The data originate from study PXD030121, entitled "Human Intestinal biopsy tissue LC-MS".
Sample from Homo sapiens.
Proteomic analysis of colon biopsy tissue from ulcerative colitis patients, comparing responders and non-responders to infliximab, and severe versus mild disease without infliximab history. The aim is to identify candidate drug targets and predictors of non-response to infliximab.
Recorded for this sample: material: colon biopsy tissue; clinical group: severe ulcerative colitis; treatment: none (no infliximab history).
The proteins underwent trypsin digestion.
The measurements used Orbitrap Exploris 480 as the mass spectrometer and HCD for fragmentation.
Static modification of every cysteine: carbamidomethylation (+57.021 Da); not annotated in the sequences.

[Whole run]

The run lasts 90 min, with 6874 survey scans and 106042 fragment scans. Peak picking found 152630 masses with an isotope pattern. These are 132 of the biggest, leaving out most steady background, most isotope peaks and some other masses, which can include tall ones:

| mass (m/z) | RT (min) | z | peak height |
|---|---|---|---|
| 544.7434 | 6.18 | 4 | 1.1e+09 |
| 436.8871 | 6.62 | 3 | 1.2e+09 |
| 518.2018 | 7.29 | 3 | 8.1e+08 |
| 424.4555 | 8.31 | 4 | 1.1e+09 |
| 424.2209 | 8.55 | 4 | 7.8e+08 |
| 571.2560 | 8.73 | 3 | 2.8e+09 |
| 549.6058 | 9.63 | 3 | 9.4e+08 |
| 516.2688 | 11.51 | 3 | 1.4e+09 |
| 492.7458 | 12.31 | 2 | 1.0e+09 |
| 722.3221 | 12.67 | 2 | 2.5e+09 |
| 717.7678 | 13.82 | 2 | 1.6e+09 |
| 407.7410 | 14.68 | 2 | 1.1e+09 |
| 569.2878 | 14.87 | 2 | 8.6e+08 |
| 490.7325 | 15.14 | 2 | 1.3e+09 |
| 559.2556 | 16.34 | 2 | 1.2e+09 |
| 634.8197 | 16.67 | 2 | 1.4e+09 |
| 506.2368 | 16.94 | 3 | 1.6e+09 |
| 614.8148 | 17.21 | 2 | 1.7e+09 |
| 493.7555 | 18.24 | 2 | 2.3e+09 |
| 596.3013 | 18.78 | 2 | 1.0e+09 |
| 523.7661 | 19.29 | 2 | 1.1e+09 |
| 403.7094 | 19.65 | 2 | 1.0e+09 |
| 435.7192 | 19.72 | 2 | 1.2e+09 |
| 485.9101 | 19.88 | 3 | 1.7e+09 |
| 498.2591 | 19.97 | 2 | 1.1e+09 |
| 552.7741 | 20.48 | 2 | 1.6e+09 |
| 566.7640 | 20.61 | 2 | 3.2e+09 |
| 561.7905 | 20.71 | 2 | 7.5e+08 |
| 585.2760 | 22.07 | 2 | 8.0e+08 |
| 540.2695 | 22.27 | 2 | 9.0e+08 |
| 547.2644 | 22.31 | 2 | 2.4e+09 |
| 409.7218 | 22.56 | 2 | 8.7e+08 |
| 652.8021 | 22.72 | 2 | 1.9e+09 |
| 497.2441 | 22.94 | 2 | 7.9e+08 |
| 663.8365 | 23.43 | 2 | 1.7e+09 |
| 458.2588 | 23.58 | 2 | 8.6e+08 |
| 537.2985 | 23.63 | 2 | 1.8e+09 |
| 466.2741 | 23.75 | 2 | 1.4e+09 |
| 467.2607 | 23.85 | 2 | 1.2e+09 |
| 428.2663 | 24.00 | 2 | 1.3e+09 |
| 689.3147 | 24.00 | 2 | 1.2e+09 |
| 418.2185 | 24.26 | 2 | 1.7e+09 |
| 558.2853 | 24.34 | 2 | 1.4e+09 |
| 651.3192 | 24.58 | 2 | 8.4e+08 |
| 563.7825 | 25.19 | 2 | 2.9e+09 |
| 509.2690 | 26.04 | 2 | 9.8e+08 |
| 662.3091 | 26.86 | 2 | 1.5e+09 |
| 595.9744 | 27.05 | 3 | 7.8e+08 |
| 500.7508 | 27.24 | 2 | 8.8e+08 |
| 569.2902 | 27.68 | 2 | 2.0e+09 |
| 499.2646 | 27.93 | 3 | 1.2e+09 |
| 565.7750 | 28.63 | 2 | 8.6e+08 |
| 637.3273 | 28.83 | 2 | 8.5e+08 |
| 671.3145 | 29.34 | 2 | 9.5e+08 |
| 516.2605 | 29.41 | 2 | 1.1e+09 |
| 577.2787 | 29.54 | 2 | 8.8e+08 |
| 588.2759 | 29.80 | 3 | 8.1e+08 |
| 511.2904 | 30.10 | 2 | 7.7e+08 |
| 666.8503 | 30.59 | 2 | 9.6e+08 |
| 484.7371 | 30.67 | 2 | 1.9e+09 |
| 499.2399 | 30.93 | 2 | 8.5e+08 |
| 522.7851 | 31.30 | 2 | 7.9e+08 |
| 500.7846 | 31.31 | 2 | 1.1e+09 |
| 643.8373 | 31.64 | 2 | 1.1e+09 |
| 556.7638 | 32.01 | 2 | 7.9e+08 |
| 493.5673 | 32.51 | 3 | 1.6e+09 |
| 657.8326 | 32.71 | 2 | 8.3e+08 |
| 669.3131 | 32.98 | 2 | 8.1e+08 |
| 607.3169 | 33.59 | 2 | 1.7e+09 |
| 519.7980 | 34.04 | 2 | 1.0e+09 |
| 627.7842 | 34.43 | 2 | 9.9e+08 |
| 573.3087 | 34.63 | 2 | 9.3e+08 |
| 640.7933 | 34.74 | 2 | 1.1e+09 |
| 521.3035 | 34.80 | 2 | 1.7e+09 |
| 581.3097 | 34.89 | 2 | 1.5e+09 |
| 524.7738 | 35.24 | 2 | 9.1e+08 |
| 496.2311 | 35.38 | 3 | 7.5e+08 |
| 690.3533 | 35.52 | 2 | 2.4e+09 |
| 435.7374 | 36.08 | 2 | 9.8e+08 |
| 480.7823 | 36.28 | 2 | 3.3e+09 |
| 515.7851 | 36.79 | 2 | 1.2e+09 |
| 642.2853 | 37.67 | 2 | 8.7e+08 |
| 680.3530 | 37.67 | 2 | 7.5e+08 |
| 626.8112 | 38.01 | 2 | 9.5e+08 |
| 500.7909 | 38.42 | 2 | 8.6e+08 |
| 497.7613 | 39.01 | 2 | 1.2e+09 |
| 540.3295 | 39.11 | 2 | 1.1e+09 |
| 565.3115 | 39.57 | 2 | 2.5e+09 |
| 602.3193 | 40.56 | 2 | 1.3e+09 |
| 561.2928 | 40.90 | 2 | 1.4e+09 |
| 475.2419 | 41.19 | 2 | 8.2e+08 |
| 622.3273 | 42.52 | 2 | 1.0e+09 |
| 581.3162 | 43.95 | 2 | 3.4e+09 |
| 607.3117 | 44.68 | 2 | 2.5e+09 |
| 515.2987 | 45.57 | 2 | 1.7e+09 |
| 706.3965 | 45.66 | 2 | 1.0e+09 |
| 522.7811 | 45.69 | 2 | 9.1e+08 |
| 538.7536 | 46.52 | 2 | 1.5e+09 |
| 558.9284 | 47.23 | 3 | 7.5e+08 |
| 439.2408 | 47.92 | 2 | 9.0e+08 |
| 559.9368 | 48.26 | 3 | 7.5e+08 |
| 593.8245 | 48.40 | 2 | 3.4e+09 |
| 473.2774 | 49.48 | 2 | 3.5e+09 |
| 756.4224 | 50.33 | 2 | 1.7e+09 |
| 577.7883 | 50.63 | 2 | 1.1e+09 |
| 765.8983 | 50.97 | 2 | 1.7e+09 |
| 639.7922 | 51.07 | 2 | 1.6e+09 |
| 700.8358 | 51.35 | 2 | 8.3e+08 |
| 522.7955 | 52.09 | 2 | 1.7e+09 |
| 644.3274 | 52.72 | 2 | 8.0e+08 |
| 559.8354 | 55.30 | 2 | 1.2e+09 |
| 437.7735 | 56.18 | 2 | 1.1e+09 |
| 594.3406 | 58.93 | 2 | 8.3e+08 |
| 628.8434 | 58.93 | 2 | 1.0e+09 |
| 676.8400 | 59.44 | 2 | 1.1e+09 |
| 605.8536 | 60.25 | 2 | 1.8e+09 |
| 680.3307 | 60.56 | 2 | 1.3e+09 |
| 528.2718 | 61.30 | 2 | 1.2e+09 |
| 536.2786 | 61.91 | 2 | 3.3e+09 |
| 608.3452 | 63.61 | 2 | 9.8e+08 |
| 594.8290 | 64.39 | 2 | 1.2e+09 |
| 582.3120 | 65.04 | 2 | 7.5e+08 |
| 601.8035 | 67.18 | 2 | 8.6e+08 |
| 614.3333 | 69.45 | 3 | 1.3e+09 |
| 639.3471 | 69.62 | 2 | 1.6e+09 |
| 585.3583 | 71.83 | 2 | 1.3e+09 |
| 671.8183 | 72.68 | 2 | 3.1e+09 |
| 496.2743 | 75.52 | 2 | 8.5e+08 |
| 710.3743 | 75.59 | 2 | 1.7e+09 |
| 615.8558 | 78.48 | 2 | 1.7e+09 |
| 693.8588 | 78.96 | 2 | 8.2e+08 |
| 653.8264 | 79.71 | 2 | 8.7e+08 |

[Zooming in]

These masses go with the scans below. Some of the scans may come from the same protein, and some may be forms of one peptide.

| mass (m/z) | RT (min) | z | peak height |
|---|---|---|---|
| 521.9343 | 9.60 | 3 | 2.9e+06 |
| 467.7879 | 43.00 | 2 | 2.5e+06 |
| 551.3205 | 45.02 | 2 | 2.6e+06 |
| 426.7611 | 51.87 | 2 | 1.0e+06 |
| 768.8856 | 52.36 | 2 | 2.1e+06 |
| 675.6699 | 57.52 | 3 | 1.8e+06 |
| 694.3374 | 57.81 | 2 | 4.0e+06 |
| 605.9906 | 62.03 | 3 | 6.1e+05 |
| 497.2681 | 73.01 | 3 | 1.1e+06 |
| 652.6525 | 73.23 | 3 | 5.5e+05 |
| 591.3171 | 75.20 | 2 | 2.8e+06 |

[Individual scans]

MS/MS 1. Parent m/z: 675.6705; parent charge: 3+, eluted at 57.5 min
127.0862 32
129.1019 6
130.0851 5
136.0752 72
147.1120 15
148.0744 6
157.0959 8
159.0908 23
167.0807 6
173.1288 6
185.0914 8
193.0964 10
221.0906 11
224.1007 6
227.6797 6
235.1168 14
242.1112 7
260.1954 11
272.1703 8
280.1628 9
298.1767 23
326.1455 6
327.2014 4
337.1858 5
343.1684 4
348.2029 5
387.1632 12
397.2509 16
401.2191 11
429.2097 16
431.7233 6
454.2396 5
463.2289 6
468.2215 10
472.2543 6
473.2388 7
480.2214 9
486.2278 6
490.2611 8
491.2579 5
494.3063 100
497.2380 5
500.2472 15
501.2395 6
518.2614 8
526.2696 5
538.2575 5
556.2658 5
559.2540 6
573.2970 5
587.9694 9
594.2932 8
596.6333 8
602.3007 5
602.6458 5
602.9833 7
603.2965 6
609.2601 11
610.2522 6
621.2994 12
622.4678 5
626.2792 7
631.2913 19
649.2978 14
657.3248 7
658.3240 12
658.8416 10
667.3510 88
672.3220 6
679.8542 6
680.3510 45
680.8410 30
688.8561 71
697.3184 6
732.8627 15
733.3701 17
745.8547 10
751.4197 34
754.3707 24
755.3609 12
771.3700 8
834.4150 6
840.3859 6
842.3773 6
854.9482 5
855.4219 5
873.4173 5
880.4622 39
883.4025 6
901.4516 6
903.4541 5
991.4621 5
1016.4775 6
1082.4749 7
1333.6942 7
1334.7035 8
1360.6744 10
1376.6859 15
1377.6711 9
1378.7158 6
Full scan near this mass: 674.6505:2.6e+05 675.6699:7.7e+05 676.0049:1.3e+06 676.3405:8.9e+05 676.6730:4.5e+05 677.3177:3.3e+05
Ion assignments:
147.1120,y1 +K
260.1954,y2 +I
397.2509,y3 +H
494.3063,y4 +P
751.4197,y6 +AW
880.4622,y7 +E
1376.6859,y12
688.8561,y12²⁺
754.3707,y13²⁺ +M
221.0906,b2 +YG
518.2614,b5 +PSL
649.2978,b6 +M
883.4025,b16²⁺
129.1019,y1-H2O
130.0851,y1-NH3
603.2965,y10-NH3²⁺
679.8542,y12-H2O²⁺
745.8547,y13-NH3²⁺
387.1632,b4-H2O
500.2472,b5-H2O
631.2913,b6-H2O
842.3773,b9-H2O
193.0964,a2
490.2611,a5
621.2994,a6
157.0959,internal PS-CO
167.0807,internal PS-H2O
185.0914,internal PS
224.1007,internal GPS-H2O
235.1168,internal PH
242.1112,internal GPS
280.1628,internal PSL-H2O
298.1767,internal PSL
326.1455,internal PGGN
343.1684,internal GNK[+43.0058]
348.2029,internal PHI
486.2278,internal NK[+43.0058]EA
526.2696,internal PSLMP
136.0752,immonium Y
159.0908,immonium W
Match: YGPSLMPGGNK[+43.0058]EAWPHIK - 70%

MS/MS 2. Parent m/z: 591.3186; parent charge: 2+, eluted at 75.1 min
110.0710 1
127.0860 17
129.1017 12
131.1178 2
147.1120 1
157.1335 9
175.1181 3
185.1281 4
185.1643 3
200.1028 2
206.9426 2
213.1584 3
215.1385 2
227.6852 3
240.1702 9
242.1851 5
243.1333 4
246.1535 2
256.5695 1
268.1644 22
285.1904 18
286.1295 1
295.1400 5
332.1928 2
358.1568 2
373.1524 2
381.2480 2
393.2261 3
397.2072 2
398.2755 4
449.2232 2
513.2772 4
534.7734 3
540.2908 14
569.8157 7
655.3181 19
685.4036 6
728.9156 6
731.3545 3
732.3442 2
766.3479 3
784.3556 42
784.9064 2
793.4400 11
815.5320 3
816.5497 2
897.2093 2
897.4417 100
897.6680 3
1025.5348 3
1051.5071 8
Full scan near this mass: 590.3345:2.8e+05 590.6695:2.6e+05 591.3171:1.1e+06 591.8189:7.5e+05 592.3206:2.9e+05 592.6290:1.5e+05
Ion assignments:
175.1181,y1 +R
246.1535,y2 +A
393.2261,y3 +F
540.2908,y4 +F
655.3181,y5 +D
784.3556,y6 +E
897.4417,y7 +L
449.2232,y7²⁺
534.7734,y8²⁺ +K[+43.0058]
285.1904,b2 +LK[+43.0058]
398.2755,b3 +L
766.3479,y6-H2O
1051.5071,y8-NH3
268.1644,b2-NH3
381.2480,b3-NH3
215.1385,internal LE-CO
243.1333,internal LE
295.1400,internal FF
358.1568,internal LED
Match: LK[+43.0058]LEDFFAR - 85%

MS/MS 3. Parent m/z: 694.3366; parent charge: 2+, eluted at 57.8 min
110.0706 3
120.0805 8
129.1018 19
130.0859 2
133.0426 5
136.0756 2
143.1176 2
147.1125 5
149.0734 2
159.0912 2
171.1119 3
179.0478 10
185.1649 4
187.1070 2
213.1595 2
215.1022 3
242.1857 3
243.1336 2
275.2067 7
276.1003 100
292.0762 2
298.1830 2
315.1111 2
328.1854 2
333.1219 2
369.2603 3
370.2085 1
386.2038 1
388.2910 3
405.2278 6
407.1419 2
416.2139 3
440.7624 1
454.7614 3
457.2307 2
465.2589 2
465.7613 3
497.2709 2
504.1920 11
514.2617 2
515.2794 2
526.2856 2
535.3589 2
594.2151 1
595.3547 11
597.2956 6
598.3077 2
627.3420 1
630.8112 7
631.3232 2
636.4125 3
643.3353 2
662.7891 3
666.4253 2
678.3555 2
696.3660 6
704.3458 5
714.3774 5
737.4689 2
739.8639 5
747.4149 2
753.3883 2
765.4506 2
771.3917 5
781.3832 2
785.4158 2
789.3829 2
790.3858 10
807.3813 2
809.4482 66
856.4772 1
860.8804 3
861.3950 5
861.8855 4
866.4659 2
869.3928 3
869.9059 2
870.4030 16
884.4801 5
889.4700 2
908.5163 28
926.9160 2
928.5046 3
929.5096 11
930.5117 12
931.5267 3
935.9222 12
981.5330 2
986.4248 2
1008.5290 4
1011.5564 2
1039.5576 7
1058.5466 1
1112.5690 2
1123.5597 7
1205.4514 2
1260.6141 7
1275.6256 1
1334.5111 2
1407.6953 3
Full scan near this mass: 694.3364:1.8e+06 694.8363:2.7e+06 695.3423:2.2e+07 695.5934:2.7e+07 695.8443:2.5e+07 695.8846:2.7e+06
Ion assignments:
179.0478,y1 +C
276.1003,y2 +P
407.1419,y3 +M
504.1920,y4 +P
171.1119,b2 +AV
416.2139,b5 +STG
515.2794,b6 +V
643.3353,b7 +Q
714.3774,b8 +A
771.3917,b9 +G
884.4801,b10 +I
981.5330,b11 +P
1112.5690,b12 +M
497.2709,b6-H2O
696.3660,b8-H2O
753.3883,b9-H2O
866.4659,b10-H2O
143.1176,a2
370.2085,internal QAGI
386.2038,internal TGVQ
133.0426,immonium C(cam)
Match: AVSTGVQAGIPMPC - 99%

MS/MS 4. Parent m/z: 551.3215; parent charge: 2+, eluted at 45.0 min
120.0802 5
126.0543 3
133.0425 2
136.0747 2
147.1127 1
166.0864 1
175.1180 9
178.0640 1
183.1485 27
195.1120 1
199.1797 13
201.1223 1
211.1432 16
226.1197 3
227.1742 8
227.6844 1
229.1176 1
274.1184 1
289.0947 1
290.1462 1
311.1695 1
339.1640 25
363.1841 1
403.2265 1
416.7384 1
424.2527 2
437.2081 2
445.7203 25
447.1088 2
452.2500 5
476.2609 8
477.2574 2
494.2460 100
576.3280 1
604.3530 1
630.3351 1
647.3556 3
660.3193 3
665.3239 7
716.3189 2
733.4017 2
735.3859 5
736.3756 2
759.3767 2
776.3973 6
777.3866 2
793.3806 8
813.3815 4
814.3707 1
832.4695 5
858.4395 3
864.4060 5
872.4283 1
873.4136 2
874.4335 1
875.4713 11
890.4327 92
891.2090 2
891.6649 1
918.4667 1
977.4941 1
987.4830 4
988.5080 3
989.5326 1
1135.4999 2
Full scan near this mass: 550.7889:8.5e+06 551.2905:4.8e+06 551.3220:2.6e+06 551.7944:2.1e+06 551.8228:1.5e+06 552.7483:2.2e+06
Ion assignments:
175.1180,y1 +R
476.2609,y4 +PFG
647.3556,y5 +K[+43.0058]
776.3973,y6 +E
875.4713,y7 +V
227.1742,b2 +II
630.3351,y5-NH3
759.3767,y6-NH3
858.4395,y7-NH3
199.1797,a2
120.0802,immonium F
Match: IIVEK[+43.0058]PFGR - 40%

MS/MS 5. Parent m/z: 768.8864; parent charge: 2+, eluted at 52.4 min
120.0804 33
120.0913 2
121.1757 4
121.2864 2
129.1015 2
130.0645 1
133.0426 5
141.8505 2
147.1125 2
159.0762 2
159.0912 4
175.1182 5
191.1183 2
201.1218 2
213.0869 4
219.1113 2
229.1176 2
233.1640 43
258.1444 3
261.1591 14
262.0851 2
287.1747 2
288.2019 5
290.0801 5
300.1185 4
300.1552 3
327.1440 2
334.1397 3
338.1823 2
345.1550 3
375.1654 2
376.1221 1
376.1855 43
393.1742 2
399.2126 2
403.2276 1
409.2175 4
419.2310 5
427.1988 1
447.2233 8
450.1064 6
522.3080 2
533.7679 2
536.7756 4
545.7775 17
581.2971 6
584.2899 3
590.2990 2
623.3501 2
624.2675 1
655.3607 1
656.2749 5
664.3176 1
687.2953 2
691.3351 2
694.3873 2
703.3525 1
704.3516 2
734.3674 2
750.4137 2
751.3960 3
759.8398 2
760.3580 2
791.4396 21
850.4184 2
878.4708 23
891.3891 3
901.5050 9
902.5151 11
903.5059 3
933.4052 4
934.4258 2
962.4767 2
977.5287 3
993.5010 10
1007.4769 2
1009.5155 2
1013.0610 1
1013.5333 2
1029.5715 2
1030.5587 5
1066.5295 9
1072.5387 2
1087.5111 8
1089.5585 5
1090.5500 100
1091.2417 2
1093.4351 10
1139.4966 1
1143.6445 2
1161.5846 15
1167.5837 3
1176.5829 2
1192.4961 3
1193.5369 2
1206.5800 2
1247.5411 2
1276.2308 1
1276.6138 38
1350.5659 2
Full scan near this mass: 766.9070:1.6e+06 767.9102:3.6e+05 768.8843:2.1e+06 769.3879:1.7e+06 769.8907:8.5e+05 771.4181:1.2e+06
Ion assignments:
175.1182,y1 +R
338.1823,y2 +Y
409.2175,y3 +A
623.3501,y5 +TL
694.3873,y6 +A
791.4396,y7 +P
878.4708,y8 +S
993.5010,y9 +D
1090.5500,y10 +P
545.7775,y10²⁺
1161.5846,y11 +A
581.2971,y11²⁺
1276.6138,y12 +D
261.1591,b2 +FI
376.1855,b3 +D
447.2233,b4 +A
1072.5387,y10-H2O
536.7756,y10-H2O²⁺
233.1640,a2
419.2310,a4
201.1218,internal ID-CO
213.0869,internal PD
229.1176,internal ID
300.1185,internal PDS
300.1552,internal IDA
120.0804,immonium F
Match: FIDAPDSPATLAYR - 99%

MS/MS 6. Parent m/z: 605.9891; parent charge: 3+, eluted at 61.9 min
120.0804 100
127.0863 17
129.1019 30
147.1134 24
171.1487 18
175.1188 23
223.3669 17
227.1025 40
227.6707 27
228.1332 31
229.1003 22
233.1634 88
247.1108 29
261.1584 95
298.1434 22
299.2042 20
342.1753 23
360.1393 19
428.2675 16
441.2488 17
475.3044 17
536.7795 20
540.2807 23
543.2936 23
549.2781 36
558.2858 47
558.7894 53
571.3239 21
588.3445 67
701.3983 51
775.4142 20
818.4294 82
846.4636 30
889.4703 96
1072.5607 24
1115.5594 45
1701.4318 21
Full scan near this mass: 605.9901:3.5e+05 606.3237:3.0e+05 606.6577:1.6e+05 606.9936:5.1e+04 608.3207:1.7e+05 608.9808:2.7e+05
Ion assignments:
175.1188,y1 +R
588.3445,y4 +EK[+43.0058]I
818.4294,y6 +TE
889.4703,y7 +A
1115.5594,y9 +PE
558.2858,y9²⁺
261.1584,b2 +IF
701.3983,b7
571.3239,y4-NH3
549.2781,y9-H2O²⁺
233.1634,a2
227.1025,internal PE
228.1332,internal LN
342.1753,internal GGLN
360.1393,internal TEE
120.0804,immonium F
558.7894,y9²⁺ 13C
Match: IFVGGLNPEATEEK[+43.0058]IR - 40%

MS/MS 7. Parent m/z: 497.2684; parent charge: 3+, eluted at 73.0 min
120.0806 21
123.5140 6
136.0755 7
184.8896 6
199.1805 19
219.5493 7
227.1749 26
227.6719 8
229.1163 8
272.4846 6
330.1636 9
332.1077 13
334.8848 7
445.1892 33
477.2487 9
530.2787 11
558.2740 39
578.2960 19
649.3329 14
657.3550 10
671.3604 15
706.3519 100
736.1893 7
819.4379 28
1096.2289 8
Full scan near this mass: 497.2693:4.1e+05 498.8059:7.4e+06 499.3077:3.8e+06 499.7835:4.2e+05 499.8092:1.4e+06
Ion assignments:
477.2487,y4
578.2960,y5 +T
649.3329,y6 +A
706.3519,y7 +G
819.4379,y8 +L
229.1163,b2 +LD
330.1636,b3 +T
445.1892,b4 +D
558.2740,b5 +I
671.3604,b6 +L
530.2787,a5
199.1805,internal IL-CO
227.1749,internal IL
332.1077,internal DTD
Match: LDTDILLGATCGLK - 99%

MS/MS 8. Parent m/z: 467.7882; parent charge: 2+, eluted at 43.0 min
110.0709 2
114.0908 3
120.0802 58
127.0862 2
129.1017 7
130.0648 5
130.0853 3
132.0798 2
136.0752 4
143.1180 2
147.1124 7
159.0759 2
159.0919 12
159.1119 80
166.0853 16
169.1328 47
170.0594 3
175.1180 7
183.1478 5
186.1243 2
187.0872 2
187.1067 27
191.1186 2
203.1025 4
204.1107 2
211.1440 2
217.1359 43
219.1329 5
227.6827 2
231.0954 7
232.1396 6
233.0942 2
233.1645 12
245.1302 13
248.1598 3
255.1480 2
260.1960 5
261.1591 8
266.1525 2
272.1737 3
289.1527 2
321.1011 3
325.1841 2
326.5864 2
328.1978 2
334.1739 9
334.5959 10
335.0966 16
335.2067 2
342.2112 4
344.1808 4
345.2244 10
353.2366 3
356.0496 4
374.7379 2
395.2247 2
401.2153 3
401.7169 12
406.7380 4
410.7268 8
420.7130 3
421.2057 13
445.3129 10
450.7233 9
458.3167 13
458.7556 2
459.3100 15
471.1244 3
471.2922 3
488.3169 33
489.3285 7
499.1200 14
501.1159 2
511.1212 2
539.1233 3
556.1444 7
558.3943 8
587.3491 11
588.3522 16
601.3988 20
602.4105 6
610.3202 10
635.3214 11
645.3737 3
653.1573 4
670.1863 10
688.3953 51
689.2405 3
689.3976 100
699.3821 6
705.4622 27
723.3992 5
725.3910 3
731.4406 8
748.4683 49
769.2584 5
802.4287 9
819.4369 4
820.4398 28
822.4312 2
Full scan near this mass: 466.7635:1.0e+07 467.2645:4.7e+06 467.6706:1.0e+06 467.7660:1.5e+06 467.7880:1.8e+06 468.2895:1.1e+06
Ion assignments:
147.1124,y1 +K
260.1960,y2 +I
488.3169,y4 +GK[+43.0058]
601.3988,y5 +L
748.4683,y6 +F
374.7379,y6²⁺
187.1067,b2 +SV
334.1739,b3 +F
129.1017,y1-H2O
130.0853,y1-NH3
471.2922,y4-NH3
731.4406,y6-NH3
159.1119,a2
342.2112,internal LGK[+43.0058]
120.0802,immonium F
Match: SVFLGK[+43.0058]IK - 90%

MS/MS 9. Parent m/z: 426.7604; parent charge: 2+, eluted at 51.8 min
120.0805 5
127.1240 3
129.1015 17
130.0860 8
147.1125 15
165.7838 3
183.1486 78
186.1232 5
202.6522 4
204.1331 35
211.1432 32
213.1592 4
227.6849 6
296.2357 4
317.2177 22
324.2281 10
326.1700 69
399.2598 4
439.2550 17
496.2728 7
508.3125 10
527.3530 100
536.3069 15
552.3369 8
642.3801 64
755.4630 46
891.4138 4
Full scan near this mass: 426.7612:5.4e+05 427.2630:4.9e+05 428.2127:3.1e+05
Ion assignments:
147.1125,y1 +K
204.1331,y2 +G
317.2177,y3 +I
527.3530,y5 +PL
642.3801,y6 +D
755.4630,y7 +L
211.1432,b2 +PL
326.1700,b3 +D
536.3069,b5 +PL
129.1015,y1-H2O
130.0860,y1-NH3
186.1232,y2-H2O
183.1486,a2
508.3125,a5
324.2281,internal PLI
439.2550,internal LDPL
Match: PLDPLIGK - 99%

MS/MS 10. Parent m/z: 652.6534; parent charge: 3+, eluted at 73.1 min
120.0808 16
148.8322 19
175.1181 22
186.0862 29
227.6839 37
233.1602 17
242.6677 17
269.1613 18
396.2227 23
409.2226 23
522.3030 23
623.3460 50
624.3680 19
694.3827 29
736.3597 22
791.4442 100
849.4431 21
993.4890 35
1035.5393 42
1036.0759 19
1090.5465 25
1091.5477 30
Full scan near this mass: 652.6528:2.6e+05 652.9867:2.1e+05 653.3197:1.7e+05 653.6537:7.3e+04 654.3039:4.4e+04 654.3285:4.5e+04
Compared with scan 5, this peptide measures about 419.18 Da heavier. The peaks in common include that scan's y1, y3, y5, y6, y7, y9 and y10.
Ion assignments:
175.1181,y1 +R
409.2226,y3 +AY
522.3030,y4 +L
623.3460,y5 +T
694.3827,y6 +A
791.4442,y7 +P
396.2227,y7²⁺
993.4890,y9 +DS
1090.5465,y10 +P
186.0862,b2 +GQ
120.0808,immonium F
1091.5477,y10 13C
Match: GQSFFIDAPDSPATLAYR - 99%

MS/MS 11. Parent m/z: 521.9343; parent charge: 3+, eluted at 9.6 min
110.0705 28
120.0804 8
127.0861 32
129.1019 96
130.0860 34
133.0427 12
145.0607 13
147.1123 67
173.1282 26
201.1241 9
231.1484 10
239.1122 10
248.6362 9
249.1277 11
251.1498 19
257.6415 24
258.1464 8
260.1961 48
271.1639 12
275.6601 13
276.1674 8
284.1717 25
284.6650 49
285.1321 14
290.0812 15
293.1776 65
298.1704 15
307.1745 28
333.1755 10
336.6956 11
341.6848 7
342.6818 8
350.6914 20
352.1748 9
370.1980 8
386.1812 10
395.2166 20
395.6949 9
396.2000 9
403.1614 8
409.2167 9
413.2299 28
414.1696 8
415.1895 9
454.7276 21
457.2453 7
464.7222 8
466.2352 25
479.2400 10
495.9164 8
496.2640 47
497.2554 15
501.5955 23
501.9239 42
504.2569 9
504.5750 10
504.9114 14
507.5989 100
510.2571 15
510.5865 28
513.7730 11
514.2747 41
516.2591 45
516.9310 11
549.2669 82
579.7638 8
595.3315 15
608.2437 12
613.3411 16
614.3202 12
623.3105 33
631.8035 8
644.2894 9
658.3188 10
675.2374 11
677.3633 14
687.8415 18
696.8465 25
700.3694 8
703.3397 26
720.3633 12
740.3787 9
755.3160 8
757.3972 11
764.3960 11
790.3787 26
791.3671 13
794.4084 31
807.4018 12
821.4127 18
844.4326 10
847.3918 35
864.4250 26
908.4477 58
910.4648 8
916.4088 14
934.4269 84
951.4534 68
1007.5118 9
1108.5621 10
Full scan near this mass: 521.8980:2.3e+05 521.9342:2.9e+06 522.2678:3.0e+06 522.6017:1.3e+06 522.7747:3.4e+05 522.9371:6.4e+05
Ion assignments:
147.1123,y1 +K
260.1961,y2 +I
549.2669,y4 +CE
720.3633,y5 +K[+43.0058]
807.4018,y6 +S
864.4250,y7 +G
951.4534,y8 +S
479.2400,y12³⁺
276.1674,b2 +KF
413.2299,b3 +H
514.2747,b4 +T
257.6415,b4²⁺
613.3411,b5 +V
307.1745,b5²⁺
700.3694,b6 +S
350.6914,b6²⁺
757.3972,b7 +G
844.4326,b8 +S
129.1019,y1-H2O
130.0860,y1-NH3
703.3397,y5-NH3
352.1748,y5-NH3²⁺
790.3787,y6-NH3
395.6949,y6-NH3²⁺
847.3918,y7-NH3
934.4269,y8-NH3
395.2166,b3-H2O
396.2000,b3-NH3
496.2640,b4-H2O
497.2554,b4-NH3
248.6362,b4-H2O²⁺
249.1277,b4-NH3²⁺
595.3315,b5-H2O
298.1704,b5-H2O²⁺
341.6848,b6-H2O²⁺
740.3787,b7-NH3
370.1980,b7-H2O²⁺
579.7638,b10-NH3²⁺
644.2894,b11-NH3²⁺
516.2591,p-NH3³⁺
145.0607,internal SG
173.1282,internal TV-CO
201.1241,internal TV
239.1122,internal HT
285.1321,internal FH
290.0812,internal CE
386.1812,internal FHT
403.1614,internal CEI
110.0705,immonium H
120.0804,immonium F
133.0427,immonium C(cam)
Match: KFHTVSGSK[+43.0058]CEIK - 85%

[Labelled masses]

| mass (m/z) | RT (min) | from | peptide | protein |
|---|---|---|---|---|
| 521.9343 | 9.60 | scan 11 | KFHTVSGSK[+43.0058]CEIK | HNRNPAB |
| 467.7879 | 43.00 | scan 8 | SVFLGK[+43.0058]IK | PGD |
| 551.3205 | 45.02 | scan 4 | IIVEK[+43.0058]PFGR (only a guess) | G6PD, if the peptide is right |
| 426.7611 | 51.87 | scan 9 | PLDPLIGK | NUBP1 |
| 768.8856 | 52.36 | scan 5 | FIDAPDSPATLAYR | NUBP1 |
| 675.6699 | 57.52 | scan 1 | YGPSLMPGGNK[+43.0058]EAWPHIK (uncertain) | PGD, if the peptide is right |
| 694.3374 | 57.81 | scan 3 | AVSTGVQAGIPMPC | PGD |
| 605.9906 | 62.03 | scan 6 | IFVGGLNPEATEEK[+43.0058]IR (only a guess) | a variant or close relative of HNRNPAB, if the peptide is right |
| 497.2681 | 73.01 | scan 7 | LDTDILLGATCGLK | PGP |
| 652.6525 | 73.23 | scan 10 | GQSFFIDAPDSPATLAYR | NUBP1 |
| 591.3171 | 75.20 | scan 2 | LK[+43.0058]LEDFFAR | G6PD |

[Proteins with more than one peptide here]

- Scans 3 and 8: 2 peptides of 6-phosphogluconate dehydrogenase, decarboxylating (PGD, P52209). These scans cover residues 370-377 and 409-422 of its 483 residues. Scan 1 may belong here too.
- Scans 5, 9 and 10: 3 peptides of Cytosolic Fe-S cluster assembly factor NUBP1 (NUBP1, P53384). These scans cover residues 268-275 and 280-297 of its 320 residues.